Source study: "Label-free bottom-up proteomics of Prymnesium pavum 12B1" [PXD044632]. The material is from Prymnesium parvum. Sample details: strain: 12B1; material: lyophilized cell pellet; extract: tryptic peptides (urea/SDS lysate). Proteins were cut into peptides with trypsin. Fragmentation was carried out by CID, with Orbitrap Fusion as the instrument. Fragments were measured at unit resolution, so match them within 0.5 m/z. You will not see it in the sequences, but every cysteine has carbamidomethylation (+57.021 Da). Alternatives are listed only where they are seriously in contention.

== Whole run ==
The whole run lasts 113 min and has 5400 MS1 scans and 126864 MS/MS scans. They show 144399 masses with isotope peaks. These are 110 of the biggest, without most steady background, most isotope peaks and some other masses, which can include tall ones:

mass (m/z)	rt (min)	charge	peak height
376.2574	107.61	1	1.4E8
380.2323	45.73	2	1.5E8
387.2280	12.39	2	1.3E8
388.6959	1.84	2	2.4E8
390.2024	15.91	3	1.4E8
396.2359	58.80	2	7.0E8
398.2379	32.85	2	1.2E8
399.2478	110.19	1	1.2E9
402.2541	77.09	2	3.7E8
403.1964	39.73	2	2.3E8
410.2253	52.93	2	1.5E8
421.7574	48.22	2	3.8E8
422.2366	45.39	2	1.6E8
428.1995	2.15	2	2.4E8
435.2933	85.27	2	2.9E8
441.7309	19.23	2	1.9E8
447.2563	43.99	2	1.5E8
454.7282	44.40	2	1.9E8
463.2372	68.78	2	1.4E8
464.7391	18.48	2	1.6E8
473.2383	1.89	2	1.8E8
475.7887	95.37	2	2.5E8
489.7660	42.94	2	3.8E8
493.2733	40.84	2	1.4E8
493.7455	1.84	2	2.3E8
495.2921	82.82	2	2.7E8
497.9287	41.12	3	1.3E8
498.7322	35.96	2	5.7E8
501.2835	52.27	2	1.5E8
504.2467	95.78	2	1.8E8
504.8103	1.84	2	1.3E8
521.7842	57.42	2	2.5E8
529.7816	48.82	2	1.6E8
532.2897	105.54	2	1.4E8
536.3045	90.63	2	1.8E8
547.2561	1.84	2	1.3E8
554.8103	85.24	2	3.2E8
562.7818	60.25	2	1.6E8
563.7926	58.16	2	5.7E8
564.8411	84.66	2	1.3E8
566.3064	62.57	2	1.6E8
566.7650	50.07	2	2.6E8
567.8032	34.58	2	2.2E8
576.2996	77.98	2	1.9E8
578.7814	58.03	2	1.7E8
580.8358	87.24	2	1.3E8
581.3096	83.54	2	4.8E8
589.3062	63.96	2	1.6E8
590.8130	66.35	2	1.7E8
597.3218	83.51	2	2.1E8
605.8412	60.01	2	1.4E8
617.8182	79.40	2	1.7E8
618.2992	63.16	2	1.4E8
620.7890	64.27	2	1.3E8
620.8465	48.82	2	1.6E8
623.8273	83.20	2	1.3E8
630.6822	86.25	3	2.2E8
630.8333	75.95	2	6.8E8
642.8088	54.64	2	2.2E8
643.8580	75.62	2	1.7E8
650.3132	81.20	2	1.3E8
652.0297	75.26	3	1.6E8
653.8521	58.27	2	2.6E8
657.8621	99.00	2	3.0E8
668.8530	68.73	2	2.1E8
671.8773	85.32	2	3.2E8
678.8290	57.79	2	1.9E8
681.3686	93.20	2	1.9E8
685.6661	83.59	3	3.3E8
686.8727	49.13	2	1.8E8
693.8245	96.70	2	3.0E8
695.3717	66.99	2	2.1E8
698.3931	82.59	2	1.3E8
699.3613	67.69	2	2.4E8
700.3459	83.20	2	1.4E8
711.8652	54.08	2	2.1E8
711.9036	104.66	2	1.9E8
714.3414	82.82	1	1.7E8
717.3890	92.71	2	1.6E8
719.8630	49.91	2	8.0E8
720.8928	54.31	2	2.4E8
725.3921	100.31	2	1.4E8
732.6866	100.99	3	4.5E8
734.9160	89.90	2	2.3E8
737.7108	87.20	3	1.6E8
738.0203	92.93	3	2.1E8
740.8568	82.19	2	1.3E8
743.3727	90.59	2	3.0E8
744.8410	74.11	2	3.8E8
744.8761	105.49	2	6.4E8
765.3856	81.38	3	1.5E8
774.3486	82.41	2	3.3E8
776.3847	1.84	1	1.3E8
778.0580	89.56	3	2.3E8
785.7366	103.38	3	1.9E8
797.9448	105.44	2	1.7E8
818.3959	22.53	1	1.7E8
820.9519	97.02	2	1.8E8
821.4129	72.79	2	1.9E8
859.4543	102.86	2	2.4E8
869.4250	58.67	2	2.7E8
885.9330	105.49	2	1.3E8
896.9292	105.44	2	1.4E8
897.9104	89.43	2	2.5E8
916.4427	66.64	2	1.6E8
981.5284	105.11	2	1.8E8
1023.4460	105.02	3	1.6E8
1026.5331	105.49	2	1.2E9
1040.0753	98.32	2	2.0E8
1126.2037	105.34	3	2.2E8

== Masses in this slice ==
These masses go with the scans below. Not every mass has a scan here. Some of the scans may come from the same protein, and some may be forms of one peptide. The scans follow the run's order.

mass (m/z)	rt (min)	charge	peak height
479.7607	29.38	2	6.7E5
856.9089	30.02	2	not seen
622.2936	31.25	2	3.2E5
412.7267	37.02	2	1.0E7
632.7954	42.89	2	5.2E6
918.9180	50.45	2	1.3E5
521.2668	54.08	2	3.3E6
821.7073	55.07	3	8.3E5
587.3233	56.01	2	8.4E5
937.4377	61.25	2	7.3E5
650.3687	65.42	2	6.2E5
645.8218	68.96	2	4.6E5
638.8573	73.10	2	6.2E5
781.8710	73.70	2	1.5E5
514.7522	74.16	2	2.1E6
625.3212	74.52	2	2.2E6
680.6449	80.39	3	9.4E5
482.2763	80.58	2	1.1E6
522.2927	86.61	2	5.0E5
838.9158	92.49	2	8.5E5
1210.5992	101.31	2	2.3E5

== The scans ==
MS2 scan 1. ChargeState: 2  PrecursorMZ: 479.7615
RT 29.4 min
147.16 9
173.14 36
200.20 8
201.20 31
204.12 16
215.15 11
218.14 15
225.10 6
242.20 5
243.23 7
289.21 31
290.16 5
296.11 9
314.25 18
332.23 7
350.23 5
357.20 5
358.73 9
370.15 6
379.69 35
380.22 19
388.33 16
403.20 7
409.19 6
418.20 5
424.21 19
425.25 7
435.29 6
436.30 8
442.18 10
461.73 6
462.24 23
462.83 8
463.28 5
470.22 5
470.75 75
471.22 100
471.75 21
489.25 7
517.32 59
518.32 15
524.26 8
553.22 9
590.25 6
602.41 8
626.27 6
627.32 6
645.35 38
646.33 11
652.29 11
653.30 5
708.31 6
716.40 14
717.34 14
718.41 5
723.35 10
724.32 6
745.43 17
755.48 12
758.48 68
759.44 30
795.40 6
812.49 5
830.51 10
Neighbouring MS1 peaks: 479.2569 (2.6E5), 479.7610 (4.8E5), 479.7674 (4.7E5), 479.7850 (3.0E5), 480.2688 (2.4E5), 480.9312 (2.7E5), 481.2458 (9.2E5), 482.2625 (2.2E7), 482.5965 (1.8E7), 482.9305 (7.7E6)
Assignments: 147.16 = y_1 | 218.14 = y_2 | 289.21 = y_3 | 388.33 = y_4 | 517.32 = y_5 | 645.35 = y_6 | 716.40 = y_7 | 358.73 = y_7++ | 243.23 = b_2 | 314.25 = b_3 | 442.18 = b_4 | 200.20 = y_2-H2O | 627.32 = y_6-H2O | 225.10 = b_2-H2O | 296.11 = b_3-H2O | 424.21 = b_4-H2O | 553.22 = b_5-H2O | 652.29 = b_6-H2O | 723.35 = b_7-H2O | 795.40 = b_8-NH3 | 215.15 = a_2 | 470.75 = parent-H2O++ | 518.32 = y_5 iso1 | 646.33 = y_6 iso1
Peptide matches:
  ELAQEVAAK (firm, 99%)
Protein: Rab-GAP TBC domain-containing protein (AB1Y20_013312, A0AB34ILA9)

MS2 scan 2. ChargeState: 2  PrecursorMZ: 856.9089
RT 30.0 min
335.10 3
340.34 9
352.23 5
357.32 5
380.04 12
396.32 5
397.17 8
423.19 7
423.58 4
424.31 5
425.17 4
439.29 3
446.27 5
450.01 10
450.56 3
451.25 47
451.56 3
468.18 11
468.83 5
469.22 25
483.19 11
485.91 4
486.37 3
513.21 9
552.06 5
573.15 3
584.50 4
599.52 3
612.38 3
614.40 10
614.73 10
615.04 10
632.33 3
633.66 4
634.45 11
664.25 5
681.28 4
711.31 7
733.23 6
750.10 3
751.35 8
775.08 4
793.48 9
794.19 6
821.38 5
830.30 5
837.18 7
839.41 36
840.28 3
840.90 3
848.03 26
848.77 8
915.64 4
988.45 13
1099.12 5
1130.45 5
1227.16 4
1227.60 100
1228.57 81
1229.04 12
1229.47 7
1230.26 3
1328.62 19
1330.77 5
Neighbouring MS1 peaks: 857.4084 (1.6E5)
Assignments: 794.19 = y_8 | 468.83 = y_10++ | 1130.45 = y_12 | 1227.60 = y_13 | 614.73 = y_13++ | 1328.62 = y_14 | 821.38 = y_18++ | 486.37 = b_6 | 468.18 = b_6-H2O | 469.22 = b_6-NH3 | 830.30 = b_10-H2O | 988.45 = b_12-H2O | 357.32 = a_5 | 848.03 = parent-H2O++ | 1228.57 = y_13 iso1
Peptide matches:
  ANGAATPPPAASASTDASR (good, 90%)
Protein: Rab-GAP TBC domain-containing protein (AB1Y20_013312, A0AB34ILA9)

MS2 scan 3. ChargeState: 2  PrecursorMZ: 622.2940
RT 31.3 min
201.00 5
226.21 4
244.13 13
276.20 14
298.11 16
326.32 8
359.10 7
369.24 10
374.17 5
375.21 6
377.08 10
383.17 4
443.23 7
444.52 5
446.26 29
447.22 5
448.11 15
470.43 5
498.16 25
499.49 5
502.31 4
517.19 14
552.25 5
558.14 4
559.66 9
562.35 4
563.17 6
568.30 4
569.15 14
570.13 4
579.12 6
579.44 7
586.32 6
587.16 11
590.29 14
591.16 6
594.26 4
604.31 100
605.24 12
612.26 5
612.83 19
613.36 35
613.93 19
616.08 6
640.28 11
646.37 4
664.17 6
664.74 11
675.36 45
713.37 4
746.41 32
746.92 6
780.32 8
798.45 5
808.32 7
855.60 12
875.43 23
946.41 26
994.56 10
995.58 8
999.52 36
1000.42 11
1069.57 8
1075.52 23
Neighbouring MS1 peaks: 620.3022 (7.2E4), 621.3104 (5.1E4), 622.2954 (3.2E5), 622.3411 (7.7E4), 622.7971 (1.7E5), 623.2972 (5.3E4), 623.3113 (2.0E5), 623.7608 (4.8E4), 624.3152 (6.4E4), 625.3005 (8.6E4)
Assignments: 375.21 = y_3 | 446.26 = y_4 | 517.19 = y_5 | 604.31 = y_6 | 675.36 = y_7 | 746.41 = y_8 | 875.43 = y_9 | 946.41 = y_10 | 1075.52 = y_11 | 298.11 = b_3 | 369.24 = b_4 | 498.16 = b_5 | 569.15 = b_6 | 640.28 = b_7 | 798.45 = b_9 | 1069.57 = b_12 | 586.32 = y_6-H2O | 780.32 = b_9-H2O | 612.26 = a_7 | 613.36 = parent-H2O++ | 447.22 = y_4 iso1 | 570.13 = b_6 iso1 | 605.24 = y_6 iso1
Peptide matches:
  PAEAEAASAAAER (good, 90%)
  SSSPSPPASPSSR (speculative, 5%)
Protein: Plus3 domain-containing protein (AB1Y20_003539, A0AB34J7F7)

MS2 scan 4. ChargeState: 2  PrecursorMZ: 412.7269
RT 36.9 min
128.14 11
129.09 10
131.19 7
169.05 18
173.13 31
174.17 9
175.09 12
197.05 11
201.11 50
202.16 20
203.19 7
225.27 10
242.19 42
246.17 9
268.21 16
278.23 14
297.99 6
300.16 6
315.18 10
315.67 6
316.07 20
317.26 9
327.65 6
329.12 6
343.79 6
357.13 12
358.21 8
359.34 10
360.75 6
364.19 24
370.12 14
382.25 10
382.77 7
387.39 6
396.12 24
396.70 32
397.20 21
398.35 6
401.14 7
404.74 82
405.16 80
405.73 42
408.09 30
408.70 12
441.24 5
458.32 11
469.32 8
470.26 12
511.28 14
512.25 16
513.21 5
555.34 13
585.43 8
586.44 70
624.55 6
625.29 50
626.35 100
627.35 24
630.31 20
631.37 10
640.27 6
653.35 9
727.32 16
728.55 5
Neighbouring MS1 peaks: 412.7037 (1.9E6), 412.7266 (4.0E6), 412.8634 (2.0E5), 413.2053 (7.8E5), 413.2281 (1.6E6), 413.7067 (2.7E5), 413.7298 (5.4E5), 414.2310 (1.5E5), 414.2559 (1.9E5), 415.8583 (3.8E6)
Assignments: nothing assigned
Peptide matches: no peptide assigned

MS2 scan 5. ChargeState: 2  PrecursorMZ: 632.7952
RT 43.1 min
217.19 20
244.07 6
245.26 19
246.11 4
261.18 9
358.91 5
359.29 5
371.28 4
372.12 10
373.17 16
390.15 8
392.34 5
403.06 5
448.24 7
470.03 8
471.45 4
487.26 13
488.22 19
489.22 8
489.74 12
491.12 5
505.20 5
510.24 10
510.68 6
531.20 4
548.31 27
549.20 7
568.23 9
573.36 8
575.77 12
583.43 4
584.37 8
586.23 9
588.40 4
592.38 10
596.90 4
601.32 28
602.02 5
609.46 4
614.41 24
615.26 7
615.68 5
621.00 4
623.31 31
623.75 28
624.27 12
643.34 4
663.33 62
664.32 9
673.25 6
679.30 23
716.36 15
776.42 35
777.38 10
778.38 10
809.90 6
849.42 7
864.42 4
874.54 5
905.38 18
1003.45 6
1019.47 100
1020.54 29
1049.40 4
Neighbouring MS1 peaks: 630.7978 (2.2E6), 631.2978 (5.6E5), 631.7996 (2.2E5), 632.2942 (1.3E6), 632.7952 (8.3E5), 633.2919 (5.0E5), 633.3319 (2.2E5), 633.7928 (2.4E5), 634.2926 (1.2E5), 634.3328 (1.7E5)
Assignments: 448.24 = y_3 | 505.20 = y_4 | 592.38 = y_5 | 679.30 = y_6 | 778.38 = y_7 | 849.42 = y_8 | 1049.40 = y_10 | 487.26 = b_5 | 586.23 = b_6 | 673.25 = b_7 | 488.22 = y_4-NH3 | 568.23 = b_6-H2O | 623.31 = parent-H2O++ | 489.22 = y_4-NH3 iso1
Peptide matches:
  SQEAAVSSGSWR (firm, 98%)
Protein: Uncharacterized protein (AB1Y20_011436, A0AB34IN74)

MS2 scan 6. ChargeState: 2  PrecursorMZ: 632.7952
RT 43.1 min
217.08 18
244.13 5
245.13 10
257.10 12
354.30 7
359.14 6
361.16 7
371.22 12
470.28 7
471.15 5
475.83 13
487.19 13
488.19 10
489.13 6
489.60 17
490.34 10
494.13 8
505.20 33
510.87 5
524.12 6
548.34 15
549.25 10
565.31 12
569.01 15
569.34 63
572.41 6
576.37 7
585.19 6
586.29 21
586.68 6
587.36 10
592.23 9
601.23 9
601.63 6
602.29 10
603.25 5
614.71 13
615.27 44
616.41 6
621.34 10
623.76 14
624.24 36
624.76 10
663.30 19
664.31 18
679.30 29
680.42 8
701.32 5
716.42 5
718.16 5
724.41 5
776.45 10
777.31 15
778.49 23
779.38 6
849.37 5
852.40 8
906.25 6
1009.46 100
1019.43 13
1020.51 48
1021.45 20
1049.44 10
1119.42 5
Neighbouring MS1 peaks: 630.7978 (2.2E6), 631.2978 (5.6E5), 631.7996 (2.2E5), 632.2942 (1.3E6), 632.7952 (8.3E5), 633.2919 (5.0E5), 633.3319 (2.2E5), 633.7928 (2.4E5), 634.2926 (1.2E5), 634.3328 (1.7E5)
Same precursor as scan 5 and at about the same time. The peaks in common include that scan's b_5, b_6, y_4, y_5, y_6, y_7, y_8 and y_10.
Assignments: 361.16 = y_2 | 505.20 = y_4 | 592.23 = y_5 | 679.30 = y_6 | 778.49 = y_7 | 849.37 = y_8 | 1049.44 = y_10 | 487.19 = b_5 | 586.29 = b_6 | 470.28 = b_5-NH3 | 569.34 = b_6-NH3 | 624.24 = parent-H2O++ | 680.42 = y_6 iso1 | 779.38 = y_7 iso1
Peptide matches:
  SQEAAVSSGSWR (good, 95%)
Protein: Uncharacterized protein (AB1Y20_011436, A0AB34IN74)

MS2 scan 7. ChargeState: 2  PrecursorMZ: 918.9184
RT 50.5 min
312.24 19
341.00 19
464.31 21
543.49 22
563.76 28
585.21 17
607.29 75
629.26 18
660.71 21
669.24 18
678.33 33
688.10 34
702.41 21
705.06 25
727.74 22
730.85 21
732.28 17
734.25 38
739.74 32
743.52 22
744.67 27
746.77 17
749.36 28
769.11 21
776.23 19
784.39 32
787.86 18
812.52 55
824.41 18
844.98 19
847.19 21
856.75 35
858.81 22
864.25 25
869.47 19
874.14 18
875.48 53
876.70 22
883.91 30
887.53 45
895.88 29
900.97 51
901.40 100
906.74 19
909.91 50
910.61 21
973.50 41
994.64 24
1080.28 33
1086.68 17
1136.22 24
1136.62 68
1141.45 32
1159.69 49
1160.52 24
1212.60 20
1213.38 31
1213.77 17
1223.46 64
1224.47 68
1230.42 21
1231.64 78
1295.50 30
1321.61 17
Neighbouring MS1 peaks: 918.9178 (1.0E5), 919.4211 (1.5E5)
Assignments: 607.29 = y_5 | 678.33 = y_6 | 749.36 = y_7 | 864.25 = y_8 | 1136.62 = y_11 | 1223.46 = y_12 | 739.74 = y_15++ | 875.48 = y_18++ | 543.49 = b_6 | 973.50 = b_11 | 1159.69 = b_13 | 1230.42 = b_14 | 732.28 = y_7-NH3 | 341.00 = b_4-H2O | 869.47 = b_10-NH3 | 1212.60 = b_14-H2O | 909.91 = parent-H2O++ | 1160.52 = b_13 iso1
Peptide matches:
  SAAELAASGQSDAAGEM[Oxidation]VR (firm, 99%)
Protein: Uncharacterized protein (AB1Y20_018170, A0AB34JN93)

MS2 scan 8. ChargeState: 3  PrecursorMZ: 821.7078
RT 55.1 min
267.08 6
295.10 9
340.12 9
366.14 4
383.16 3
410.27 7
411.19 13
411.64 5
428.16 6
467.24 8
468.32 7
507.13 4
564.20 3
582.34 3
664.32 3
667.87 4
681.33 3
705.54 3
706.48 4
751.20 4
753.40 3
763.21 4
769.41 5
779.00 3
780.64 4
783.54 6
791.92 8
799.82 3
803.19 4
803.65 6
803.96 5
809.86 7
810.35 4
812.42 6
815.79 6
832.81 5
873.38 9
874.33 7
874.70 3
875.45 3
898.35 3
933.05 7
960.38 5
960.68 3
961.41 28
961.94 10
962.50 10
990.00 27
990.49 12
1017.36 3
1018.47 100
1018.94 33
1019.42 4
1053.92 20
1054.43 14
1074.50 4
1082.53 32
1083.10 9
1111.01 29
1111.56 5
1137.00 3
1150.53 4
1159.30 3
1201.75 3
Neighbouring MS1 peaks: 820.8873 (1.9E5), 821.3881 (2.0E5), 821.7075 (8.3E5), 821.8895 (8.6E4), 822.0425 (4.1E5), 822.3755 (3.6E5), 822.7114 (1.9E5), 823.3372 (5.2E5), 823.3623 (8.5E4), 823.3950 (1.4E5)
Assignments: 990.49 = y_9 | 783.54 = y_14++ | 933.05 = y_17++ | 961.41 = y_18++ | 990.00 = y_19++ | 1018.47 = y_20++ | 1053.92 = y_21++ | 1082.53 = y_22++ | 1111.01 = y_23++ | 428.16 = b_6 | 898.35 = b_12 | 340.12 = b_5-NH3 | 411.19 = b_6-NH3 | 467.24 = b_7-H2O
Peptide matches:
  AGNGGAGGGSLVESETEEASSTRPDK (good, 90%)
Protein: Rab-GAP TBC domain-containing protein (AB1Y20_013312, A0AB34ILA9)

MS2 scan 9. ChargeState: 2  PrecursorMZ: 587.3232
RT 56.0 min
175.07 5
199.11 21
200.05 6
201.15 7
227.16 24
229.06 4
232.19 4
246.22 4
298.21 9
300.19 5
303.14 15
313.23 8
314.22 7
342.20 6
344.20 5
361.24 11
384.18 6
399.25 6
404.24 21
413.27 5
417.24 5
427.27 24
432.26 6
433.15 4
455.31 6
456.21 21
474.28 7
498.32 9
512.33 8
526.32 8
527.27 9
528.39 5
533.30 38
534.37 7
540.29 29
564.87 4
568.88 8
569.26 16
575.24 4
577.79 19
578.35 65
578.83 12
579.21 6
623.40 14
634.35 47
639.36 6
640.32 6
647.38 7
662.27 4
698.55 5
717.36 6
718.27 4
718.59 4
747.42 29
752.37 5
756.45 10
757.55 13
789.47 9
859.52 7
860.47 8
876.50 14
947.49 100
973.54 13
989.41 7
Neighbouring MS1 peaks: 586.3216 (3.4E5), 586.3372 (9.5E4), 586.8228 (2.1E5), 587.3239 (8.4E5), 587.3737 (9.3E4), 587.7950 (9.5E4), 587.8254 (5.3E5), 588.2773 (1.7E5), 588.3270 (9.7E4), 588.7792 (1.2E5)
Assignments: 175.07 = y_1 | 303.14 = y_2 | 404.24 = y_3 | 533.30 = y_4 | 634.35 = y_5 | 747.42 = y_6 | 876.50 = y_7 | 947.49 = y_8 | 474.28 = y_8++ | 227.16 = b_2 | 298.21 = b_3 | 427.27 = b_4 | 540.29 = b_5 | 859.52 = y_7-NH3 | 623.40 = b_6-H2O | 752.37 = b_7-H2O | 199.11 = a_2 | 399.25 = a_4 | 512.33 = a_5 | 578.35 = parent-H2O++ | 534.37 = y_4 iso1
Peptide matches:
  IIAELTETQR (firm, 99%)
Protein: Uncharacterized protein (AB1Y20_018170, A0AB34JN93)

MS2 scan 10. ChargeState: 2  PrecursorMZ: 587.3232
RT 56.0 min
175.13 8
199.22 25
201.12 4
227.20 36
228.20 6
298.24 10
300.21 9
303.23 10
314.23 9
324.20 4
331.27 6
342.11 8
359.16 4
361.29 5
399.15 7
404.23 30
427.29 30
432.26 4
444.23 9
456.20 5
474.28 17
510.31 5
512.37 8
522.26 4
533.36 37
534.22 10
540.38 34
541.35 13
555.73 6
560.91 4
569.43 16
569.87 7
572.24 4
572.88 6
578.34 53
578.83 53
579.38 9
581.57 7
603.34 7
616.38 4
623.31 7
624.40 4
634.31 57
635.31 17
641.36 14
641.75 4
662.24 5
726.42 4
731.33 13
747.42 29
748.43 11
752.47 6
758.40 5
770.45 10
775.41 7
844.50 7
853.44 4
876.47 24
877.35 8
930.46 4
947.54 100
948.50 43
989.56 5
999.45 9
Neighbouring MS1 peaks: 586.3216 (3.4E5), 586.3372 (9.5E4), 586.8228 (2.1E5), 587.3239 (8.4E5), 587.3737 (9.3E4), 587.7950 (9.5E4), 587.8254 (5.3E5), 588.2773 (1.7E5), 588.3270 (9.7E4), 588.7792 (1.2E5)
Same precursor as scan 9 and at about the same time. The peaks in common include scan 9's y_2, y_3, y_4, y_5, y_6, y_7, y_8 and y_8++.
Assignments: 175.13 = y_1 | 303.23 = y_2 | 404.23 = y_3 | 533.36 = y_4 | 634.31 = y_5 | 747.42 = y_6 | 876.47 = y_7 | 947.54 = y_8 | 474.28 = y_8++ | 227.20 = b_2 | 298.24 = b_3 | 427.29 = b_4 | 540.38 = b_5 | 641.36 = b_6 | 770.45 = b_7 | 999.45 = b_9 | 616.38 = y_5-H2O | 930.46 = y_8-NH3 | 623.31 = b_6-H2O | 752.47 = b_7-H2O | 853.44 = b_8-H2O | 199.22 = a_2 | 512.37 = a_5 | 578.34 = parent-H2O++ | 534.22 = y_4 iso1 | 541.35 = b_5 iso1 | 635.31 = y_5 iso1 | 748.43 = y_6 iso1 | 877.35 = y_7 iso1 | 948.50 = y_8 iso1
Peptide matches:
  IIAELTETQR (firm, 99%)
Protein: Uncharacterized protein (AB1Y20_018170, A0AB34JN93)

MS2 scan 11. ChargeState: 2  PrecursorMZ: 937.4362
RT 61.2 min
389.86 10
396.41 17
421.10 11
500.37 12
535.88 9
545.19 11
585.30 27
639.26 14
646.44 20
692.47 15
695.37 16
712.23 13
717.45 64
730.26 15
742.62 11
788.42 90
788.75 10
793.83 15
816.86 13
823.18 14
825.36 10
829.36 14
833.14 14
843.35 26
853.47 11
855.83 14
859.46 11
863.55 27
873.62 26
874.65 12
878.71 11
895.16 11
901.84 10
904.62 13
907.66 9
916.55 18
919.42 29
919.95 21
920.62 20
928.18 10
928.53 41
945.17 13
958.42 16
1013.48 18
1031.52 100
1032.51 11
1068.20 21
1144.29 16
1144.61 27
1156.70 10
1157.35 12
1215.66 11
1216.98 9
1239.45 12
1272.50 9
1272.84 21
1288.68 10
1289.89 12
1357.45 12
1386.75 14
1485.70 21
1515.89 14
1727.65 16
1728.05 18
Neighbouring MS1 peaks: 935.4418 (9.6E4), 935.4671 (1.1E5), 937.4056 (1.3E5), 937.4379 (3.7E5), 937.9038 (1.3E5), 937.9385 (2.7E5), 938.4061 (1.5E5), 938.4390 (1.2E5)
Assignments: 646.44 = y_5 | 717.45 = y_6 | 788.42 = y_7 | 859.46 = y_8 | 916.55 = y_9 | 1031.52 = y_10 | 1144.61 = y_11 | 1215.66 = y_12 | 1272.84 = y_13 | 1386.75 = y_14 | 1515.89 = y_15 | 793.83 = y_16++ | 829.36 = y_17++ | 730.26 = b_8 | 843.35 = b_9 | 958.42 = b_10 | 1157.35 = b_13 | 1357.45 = b_15 | 1485.70 = b_16 | 1727.65 = b_18 | 500.37 = y_4-NH3 | 1013.48 = y_10-H2O | 585.30 = b_6-NH3 | 712.23 = b_8-H2O | 825.36 = b_9-H2O | 928.53 = parent-H2O++ | 1032.51 = y_10 iso1
Peptide matches:
  SEAAENGAIDGAAAEQIEK (firm, 99%)
Protein: Rab-GAP TBC domain-containing protein (AB1Y20_013312, A0AB34ILA9)

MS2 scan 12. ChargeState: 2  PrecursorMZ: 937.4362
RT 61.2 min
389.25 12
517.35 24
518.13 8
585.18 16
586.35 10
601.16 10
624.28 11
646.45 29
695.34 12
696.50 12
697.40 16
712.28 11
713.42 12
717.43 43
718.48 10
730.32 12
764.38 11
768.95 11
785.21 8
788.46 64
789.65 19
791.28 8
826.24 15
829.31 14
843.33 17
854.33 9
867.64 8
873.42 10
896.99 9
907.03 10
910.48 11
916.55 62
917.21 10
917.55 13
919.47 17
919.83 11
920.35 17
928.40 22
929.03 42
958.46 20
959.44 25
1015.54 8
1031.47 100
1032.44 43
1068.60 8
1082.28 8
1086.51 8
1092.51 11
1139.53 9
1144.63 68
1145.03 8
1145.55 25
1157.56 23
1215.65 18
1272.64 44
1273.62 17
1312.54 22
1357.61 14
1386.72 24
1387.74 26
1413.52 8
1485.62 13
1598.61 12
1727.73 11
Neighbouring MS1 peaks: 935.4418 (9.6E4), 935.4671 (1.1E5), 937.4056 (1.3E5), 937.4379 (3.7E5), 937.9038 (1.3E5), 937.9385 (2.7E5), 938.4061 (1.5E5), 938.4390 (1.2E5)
The same precursor as scan 11 and at about the same time. Shared peaks include that scan's y_6, y_7, y_9, y_10, y_11, y_12, y_13 and y_14.
Assignments: 389.25 = y_3 | 517.35 = y_4 | 646.45 = y_5 | 717.43 = y_6 | 788.46 = y_7 | 916.55 = y_9 | 1031.47 = y_10 | 1144.63 = y_11 | 1215.65 = y_12 | 1272.64 = y_13 | 1386.72 = y_14 | 730.32 = b_8 | 843.33 = b_9 | 958.46 = b_10 | 1015.54 = b_11 | 1086.51 = b_12 | 1157.56 = b_13 | 1357.61 = b_15 | 1485.62 = b_16 | 1727.73 = b_18 | 585.18 = b_6-NH3 | 712.28 = b_8-H2O | 713.42 = b_8-NH3 | 1068.60 = b_12-H2O | 1139.53 = b_13-H2O | 928.40 = parent-H2O++ | 718.48 = y_6 iso1 | 789.65 = y_7 iso1 | 1032.44 = y_10 iso1 | 1273.62 = y_13 iso1 | 1387.74 = y_14 iso1
Peptide matches:
  SEAAENGAIDGAAAEQIEK (firm, 99%)
Protein: Rab-GAP TBC domain-containing protein (AB1Y20_013312, A0AB34ILA9)

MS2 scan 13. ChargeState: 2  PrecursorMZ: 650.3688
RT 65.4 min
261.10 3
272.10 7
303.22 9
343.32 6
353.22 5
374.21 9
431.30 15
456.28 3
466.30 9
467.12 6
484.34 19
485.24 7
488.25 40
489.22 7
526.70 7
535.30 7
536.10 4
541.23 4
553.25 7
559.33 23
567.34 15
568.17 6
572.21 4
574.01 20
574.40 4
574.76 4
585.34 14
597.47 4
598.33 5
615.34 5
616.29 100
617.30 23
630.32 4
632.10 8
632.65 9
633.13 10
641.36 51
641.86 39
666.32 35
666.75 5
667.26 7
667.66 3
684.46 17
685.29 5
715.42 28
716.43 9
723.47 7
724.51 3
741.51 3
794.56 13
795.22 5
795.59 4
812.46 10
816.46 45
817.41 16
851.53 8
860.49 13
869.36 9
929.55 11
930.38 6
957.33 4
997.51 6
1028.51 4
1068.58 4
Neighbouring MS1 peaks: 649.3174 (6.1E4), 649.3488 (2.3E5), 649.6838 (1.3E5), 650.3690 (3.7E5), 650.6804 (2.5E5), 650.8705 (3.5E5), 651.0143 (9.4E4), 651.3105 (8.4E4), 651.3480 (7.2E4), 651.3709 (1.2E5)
Assignments: 303.22 = y_3 | 374.21 = y_4 | 431.30 = y_5 | 488.25 = y_6 | 559.33 = y_7 | 616.29 = y_8 | 715.42 = y_9 | 816.46 = y_10 | 929.55 = y_11 | 484.34 = b_5 | 585.34 = b_6 | 684.46 = b_7 | 741.51 = b_8 | 812.46 = b_9 | 997.51 = b_12 | 1068.58 = b_13 | 598.33 = y_8-H2O | 353.22 = b_4-H2O | 466.30 = b_5-H2O | 567.34 = b_6-H2O | 723.47 = b_8-H2O | 794.56 = b_9-H2O | 851.53 = b_10-H2O | 343.32 = a_4 | 641.36 = parent-H2O++ | 485.24 = b_5 iso1 | 489.22 = y_6 iso1 | 568.17 = b_6-H2O iso1 | 617.30 = y_8 iso1 | 685.29 = b_7 iso1 | 716.43 = y_9 iso1 | 724.51 = b_8-H2O iso1 | 817.41 = y_10 iso1 | 930.38 = y_11 iso1
Peptide matches:
  VGTLLTVGAGGAAGR (firm, 99%)
Protein: Uncharacterized protein (AB1Y20_018170, A0AB34JN93)

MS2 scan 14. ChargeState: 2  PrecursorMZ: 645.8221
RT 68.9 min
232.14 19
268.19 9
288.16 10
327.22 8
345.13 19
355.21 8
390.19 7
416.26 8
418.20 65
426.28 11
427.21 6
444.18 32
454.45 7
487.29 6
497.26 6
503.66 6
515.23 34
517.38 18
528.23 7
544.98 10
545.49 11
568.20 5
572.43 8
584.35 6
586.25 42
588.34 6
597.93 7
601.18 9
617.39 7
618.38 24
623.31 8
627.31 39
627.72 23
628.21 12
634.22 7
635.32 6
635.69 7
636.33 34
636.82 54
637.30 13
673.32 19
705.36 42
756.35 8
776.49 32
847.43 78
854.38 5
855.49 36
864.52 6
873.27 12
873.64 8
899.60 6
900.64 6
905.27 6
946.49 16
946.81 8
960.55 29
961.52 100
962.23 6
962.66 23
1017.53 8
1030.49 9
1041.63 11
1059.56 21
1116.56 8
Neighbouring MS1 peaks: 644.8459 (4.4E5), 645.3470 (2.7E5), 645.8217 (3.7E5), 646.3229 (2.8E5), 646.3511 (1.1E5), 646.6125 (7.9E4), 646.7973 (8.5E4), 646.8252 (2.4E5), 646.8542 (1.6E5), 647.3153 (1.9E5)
Assignments: 232.14 = y_2 | 418.20 = y_3 | 517.38 = y_4 | 618.38 = y_5 | 705.36 = y_6 | 776.49 = y_7 | 847.43 = y_8 | 946.49 = y_9 | 1017.53 = y_10 | 544.98 = y_11++ | 345.13 = b_4 | 444.18 = b_5 | 515.23 = b_6 | 586.25 = b_7 | 673.32 = b_8 | 873.27 = b_10 | 1059.56 = b_11 | 1116.56 = b_12 | 327.22 = b_4-H2O | 426.28 = b_5-H2O | 497.26 = b_6-H2O | 568.20 = b_7-H2O | 756.35 = b_9-H2O | 855.49 = b_10-H2O | 416.26 = a_5 | 487.29 = a_6 | 636.82 = parent-H2O++
Peptide matches:
  SDAAVAASTVWGR (firm, 99%)
Protein: Uncharacterized protein (AB1Y20_018170, A0AB34JN93)

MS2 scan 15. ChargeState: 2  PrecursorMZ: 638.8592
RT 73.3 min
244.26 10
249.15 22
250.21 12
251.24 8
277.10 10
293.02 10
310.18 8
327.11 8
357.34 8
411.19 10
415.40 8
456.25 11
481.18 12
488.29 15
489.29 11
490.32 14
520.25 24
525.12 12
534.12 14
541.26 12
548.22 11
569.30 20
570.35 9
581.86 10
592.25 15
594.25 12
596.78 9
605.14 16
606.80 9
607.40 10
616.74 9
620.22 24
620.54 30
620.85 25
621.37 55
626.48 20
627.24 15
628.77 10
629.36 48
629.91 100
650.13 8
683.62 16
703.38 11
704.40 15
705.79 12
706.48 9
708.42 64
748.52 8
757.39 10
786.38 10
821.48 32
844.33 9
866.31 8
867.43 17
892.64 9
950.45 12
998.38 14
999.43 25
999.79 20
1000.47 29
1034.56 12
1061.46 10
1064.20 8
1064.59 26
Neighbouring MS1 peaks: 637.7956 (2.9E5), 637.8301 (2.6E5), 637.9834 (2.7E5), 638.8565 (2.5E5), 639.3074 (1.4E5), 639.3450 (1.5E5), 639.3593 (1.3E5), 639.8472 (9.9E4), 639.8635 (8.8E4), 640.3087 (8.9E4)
Assignments: 520.25 = y_4 | 621.37 = y_5 | 708.42 = y_6 | 821.48 = y_7 | 950.45 = y_8 | 1064.59 = y_9 | 327.11 = b_3 | 456.25 = b_4 | 569.30 = b_5 | 757.39 = b_7 | 310.18 = y_2 or b_3-NH3 | 629.91 = parent-H2O++ | 570.35 = b_5 iso1
Peptide matches:
  LVNELSTPIYK (firm, 99%)
Protein: Uncharacterized protein (AB1Y20_018170, A0AB34JN93)

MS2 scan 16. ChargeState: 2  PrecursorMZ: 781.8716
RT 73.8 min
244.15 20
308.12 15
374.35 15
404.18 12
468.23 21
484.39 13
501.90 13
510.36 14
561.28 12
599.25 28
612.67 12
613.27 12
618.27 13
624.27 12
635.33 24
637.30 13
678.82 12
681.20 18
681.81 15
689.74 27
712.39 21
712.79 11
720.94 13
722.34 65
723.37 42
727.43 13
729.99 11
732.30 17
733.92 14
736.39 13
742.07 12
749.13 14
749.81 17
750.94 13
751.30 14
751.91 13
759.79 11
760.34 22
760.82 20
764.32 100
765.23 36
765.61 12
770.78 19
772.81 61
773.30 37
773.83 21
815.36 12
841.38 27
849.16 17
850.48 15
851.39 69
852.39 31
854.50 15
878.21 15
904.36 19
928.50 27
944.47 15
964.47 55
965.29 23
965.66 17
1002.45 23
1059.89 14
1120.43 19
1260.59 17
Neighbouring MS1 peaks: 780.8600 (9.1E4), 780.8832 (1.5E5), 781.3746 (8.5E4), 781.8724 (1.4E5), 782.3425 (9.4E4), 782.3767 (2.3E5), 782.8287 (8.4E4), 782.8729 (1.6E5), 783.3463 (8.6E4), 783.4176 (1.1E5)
Assignments: 374.35 = y_4 | 635.33 = y_6 | 722.34 = y_7 | 851.39 = y_8 | 964.47 = y_9 | 599.25 = b_6 | 712.39 = b_7 | 841.38 = b_8 | 928.50 = b_9 | 1260.59 = b_12 | 618.27 = y_6-NH3 | 468.23 = b_5-H2O | 772.81 = parent-H2O++ | 852.39 = y_8 iso1 | 965.29 = y_9 iso1
Peptide matches:
  ALDDALLESNM[Oxidation]AGAR (firm, 99%)
Protein: Clusterin-associated protein 1 (AB1Y20_018141, A0AB34JN67)

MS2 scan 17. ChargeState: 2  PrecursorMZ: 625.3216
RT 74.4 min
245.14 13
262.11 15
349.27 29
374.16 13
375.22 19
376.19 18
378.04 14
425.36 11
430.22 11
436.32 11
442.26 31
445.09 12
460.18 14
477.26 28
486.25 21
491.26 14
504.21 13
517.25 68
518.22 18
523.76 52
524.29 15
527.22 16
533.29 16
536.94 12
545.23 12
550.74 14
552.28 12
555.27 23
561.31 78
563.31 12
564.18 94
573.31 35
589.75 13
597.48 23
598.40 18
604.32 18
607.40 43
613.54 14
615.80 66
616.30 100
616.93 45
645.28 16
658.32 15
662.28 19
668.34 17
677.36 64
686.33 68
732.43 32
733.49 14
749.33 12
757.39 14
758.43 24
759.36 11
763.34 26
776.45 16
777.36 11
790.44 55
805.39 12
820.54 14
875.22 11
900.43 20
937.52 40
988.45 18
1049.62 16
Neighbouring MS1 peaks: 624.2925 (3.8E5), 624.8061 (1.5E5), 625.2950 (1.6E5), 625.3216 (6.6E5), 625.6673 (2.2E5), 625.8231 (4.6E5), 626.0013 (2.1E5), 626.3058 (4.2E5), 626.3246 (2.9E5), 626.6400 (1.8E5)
Assignments: 262.11 = y_2 | 376.19 = y_3 | 477.26 = y_4 | 564.18 = y_5 | 677.36 = y_6 | 790.44 = y_7 | 937.52 = y_8 | 561.31 = y_10++ | 460.18 = b_5 | 573.31 = b_6 | 686.33 = b_7 | 988.45 = b_10 | 245.14 = y_2-NH3 | 442.26 = b_5-H2O | 555.27 = b_6-H2O | 668.34 = b_7-H2O | 616.30 = parent-H2O++
Peptide matches:
  AGPSFLLSTNDK (firm, 99%)
Protein: Serine/threonine-protein phosphatase 2A 55 kDa regulatory subunit B (AB1Y20_015080, A0AB34K0D0)

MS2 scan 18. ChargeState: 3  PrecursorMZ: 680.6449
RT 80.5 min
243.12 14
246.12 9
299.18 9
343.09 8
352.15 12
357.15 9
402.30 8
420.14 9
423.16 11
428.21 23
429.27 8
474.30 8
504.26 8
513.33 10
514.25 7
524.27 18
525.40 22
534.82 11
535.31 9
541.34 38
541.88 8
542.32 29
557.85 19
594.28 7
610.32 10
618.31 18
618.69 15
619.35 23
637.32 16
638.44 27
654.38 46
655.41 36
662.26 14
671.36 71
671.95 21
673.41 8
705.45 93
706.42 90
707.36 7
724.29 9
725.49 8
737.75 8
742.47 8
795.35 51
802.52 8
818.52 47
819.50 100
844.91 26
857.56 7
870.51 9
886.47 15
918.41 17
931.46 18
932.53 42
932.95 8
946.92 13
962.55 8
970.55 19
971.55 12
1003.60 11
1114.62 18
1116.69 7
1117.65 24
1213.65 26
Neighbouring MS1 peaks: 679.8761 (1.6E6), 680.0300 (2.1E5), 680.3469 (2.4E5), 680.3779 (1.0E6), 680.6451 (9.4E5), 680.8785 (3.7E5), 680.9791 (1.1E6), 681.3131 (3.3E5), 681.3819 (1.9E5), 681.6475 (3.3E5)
Assignments: 246.12 = y_2 | 474.30 = y_4 | 962.55 = y_8 | 673.41 = y_12++ | 737.75 = y_13++ | 795.35 = y_14++ | 844.91 = y_15++ | 918.41 = y_16++ | 946.92 = y_17++ | 352.15 = b_3 | 662.26 = b_12++ | 724.29 = a_7
Peptide matches:
  FGFVDEGGRIDEDEEVAR (good, 90%)
Protein: Rab-GAP TBC domain-containing protein (AB1Y20_013312, A0AB34ILA9)

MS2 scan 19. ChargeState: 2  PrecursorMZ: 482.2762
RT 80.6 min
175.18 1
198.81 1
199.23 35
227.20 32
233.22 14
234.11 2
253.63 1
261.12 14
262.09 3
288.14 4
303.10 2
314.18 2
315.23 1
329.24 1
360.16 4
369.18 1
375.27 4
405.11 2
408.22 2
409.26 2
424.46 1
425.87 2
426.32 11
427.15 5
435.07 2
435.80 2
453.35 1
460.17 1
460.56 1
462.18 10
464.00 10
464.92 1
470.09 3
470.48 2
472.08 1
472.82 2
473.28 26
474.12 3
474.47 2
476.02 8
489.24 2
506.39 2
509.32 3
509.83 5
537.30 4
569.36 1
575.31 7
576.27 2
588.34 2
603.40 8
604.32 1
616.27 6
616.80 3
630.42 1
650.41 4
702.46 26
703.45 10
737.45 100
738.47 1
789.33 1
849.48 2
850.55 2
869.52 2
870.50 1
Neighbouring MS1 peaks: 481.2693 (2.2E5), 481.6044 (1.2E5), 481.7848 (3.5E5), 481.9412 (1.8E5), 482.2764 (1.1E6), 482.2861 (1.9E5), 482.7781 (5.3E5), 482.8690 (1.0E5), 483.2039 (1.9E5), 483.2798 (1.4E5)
Assignments: 408.22 = y_3 | 537.30 = y_4 | 650.41 = y_5 | 737.45 = y_6 | 850.55 = y_7 | 227.20 = b_2 | 199.23 = a_2 | 473.28 = parent-H2O++ | 738.47 = y_6 iso1
Peptide matches:
  LISIENFK (firm, 98%)
Protein: Clusterin-associated protein 1 (AB1Y20_018141, A0AB34JN67)

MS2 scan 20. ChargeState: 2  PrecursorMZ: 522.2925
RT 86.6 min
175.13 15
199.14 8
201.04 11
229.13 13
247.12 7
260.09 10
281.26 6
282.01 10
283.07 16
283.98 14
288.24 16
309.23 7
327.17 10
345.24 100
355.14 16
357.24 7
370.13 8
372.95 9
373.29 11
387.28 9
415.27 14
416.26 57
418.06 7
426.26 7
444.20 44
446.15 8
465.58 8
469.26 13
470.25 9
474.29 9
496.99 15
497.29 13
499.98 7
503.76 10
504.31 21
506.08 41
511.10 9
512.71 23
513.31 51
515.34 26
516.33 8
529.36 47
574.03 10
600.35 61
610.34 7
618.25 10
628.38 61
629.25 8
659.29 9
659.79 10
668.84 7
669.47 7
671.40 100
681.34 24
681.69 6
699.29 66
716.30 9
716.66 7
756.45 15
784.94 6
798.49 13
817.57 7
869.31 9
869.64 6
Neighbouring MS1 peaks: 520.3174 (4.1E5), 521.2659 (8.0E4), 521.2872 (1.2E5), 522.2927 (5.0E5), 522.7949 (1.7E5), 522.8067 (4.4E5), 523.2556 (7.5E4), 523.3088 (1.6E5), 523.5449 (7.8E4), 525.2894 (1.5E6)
Assignments: 175.13 = y_1 | 288.24 = y_2 | 345.24 = y_3 | 416.26 = y_4 | 529.36 = y_5 | 600.35 = y_6 | 671.40 = y_7 | 260.09 = b_3 | 373.29 = b_4 | 444.20 = b_5 | 515.34 = b_6 | 628.38 = b_7 | 699.29 = b_8 | 756.45 = b_9 | 869.64 = b_10 | 355.14 = b_4-H2O | 426.26 = b_5-H2O | 497.29 = b_6-H2O | 610.34 = b_7-H2O | 681.34 = b_8-H2O | 513.31 = parent-H2O++ | 516.33 = b_6 iso1 | 629.25 = b_7 iso1
Peptide matches:
  DGSIAALAGLR (firm, 99%)
Protein: PDZ domain-containing protein (AB1Y20_014681, A0AB34ICT5)

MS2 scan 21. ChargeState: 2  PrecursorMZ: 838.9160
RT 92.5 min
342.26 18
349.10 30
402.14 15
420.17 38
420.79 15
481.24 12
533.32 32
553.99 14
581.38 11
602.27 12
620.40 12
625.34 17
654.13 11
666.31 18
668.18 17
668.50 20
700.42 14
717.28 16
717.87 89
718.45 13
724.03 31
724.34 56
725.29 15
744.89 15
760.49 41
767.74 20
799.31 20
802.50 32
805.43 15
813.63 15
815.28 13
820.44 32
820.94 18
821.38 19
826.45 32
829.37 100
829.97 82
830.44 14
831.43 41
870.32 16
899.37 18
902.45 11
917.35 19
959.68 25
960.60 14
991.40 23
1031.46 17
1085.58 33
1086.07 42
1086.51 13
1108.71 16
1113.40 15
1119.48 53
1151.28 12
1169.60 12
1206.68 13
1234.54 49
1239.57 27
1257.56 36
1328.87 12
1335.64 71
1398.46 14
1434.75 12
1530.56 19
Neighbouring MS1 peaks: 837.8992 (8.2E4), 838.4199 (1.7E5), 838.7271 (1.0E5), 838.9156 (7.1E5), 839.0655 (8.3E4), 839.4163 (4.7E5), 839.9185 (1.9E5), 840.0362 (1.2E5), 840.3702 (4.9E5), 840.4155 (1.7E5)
Assignments: 349.10 = y_3 | 420.17 = y_4 | 533.32 = y_5 | 760.49 = y_7 | 831.43 = y_8 | 1119.48 = y_10 | 1234.54 = y_11 | 1335.64 = y_12 | 668.50 = y_12++ | 1434.75 = y_13 | 717.87 = y_13++ | 342.26 = b_3 | 917.35 = b_8 | 1031.46 = b_9 | 1257.56 = b_11 | 1530.56 = b_14 | 402.14 = y_4-H2O | 899.37 = b_8-H2O | 1239.57 = b_11-H2O | 829.97 = parent-H2O++
Peptide matches:
  EIVTDCQANLLAAMK (firm, 99%)
Protein: Dynein light chain (AB1Y20_023717, A0AB34JGN4)

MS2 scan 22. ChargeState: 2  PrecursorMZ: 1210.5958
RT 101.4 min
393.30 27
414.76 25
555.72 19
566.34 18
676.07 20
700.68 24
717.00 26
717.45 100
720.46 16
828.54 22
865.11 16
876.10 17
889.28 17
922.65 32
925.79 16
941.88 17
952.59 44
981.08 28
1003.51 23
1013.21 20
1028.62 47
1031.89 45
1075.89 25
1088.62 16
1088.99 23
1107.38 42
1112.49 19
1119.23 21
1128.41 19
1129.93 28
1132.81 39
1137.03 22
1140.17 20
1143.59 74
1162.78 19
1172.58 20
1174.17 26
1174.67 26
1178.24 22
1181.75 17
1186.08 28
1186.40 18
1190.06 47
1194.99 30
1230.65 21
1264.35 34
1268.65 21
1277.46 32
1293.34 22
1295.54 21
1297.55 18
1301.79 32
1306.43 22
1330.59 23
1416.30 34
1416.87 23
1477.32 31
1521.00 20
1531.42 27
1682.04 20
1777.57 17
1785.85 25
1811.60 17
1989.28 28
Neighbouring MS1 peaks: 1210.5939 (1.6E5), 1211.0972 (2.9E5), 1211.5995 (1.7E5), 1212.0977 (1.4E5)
Assignments: 717.45 = y_7 | 1143.59 = y_11 | 1230.65 = y_12 | 1301.79 = y_13 | 1416.30 = y_14 | 1531.42 = y_15 | 889.28 = b_8 | 1119.23 = b_10 | 1190.06 = b_11 | 1277.46 = b_12
Peptide matches:
  YLEAAVNQDDASPSEISSLAALR (good, 90%)
Protein: Uncharacterized protein (AB1Y20_018170, A0AB34JN93)

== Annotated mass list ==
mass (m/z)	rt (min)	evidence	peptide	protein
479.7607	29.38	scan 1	ELAQEVAAK	Rab-GAP TBC domain-containing protein (A0AB34ILA9)
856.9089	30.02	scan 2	ANGAATPPPAASASTDASR	Rab-GAP TBC domain-containing protein (A0AB34ILA9)
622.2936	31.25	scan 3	PAEAEAASAAAER	Plus3 domain-containing protein (A0AB34J7F7)
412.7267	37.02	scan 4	unlabelled	-
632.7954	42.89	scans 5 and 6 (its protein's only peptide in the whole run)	SQEAAVSSGSWR	Uncharacterized protein (A0AB34IN74) (rests on one peptide)
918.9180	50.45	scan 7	SAAELAASGQSDAAGEM[Oxidation]VR	Uncharacterized protein (A0AB34JN93)
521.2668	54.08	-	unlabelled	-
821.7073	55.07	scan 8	AGNGGAGGGSLVESETEEASSTRPDK	Rab-GAP TBC domain-containing protein (A0AB34ILA9)
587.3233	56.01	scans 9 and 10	IIAELTETQR	Uncharacterized protein (A0AB34JN93)
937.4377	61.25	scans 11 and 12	SEAAENGAIDGAAAEQIEK	Rab-GAP TBC domain-containing protein (A0AB34ILA9)
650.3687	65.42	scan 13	VGTLLTVGAGGAAGR	Uncharacterized protein (A0AB34JN93)
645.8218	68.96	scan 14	SDAAVAASTVWGR	Uncharacterized protein (A0AB34JN93)
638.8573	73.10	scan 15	LVNELSTPIYK	Uncharacterized protein (A0AB34JN93)
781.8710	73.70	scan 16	ALDDALLESNM[Oxidation]AGAR	Clusterin-associated protein 1 (A0AB34JN67)
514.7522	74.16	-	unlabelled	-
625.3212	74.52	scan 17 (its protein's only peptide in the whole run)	AGPSFLLSTNDK	Serine/threonine-protein phosphatase 2A 55 kDa regulatory subunit B (A0AB34K0D0) (rests on one peptide)
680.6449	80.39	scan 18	FGFVDEGGRIDEDEEVAR	Rab-GAP TBC domain-containing protein (A0AB34ILA9)
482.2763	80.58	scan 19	LISIENFK	Clusterin-associated protein 1 (A0AB34JN67)
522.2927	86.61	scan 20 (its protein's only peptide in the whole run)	DGSIAALAGLR	PDZ domain-containing protein (A0AB34ICT5) (rests on one peptide)
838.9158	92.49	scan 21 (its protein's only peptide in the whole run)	EIVTDCQANLLAAMK	Dynein light chain (A0AB34JGN4) (rests on one peptide)
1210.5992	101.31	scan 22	YLEAAVNQDDASPSEISSLAALR	Uncharacterized protein (A0AB34JN93)

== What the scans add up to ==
- Scans 1, 2, 8, 11, 12 and 18: 5 peptides of Rab-GAP TBC domain-containing protein (AB1Y20_013312, A0AB34ILA9). These scans cover residues 93-111, 144-152, 159-184, 270-287 and 366-384 of its 610 residues.
- Scans 7, 9, 10, 13, 14, 15 and 22: 6 peptides of Uncharacterized protein (AB1Y20_018170, A0AB34JN93). These scans cover residues 74-83, 118-132, 192-214, 280-290, 392-404 and 437-455 of its 660 residues.
- Scans 16 and 19: 2 peptides of Clusterin-associated protein 1 (AB1Y20_018141, A0AB34JN67). These scans cover residues 21-28 and 314-328 of its 425 residues.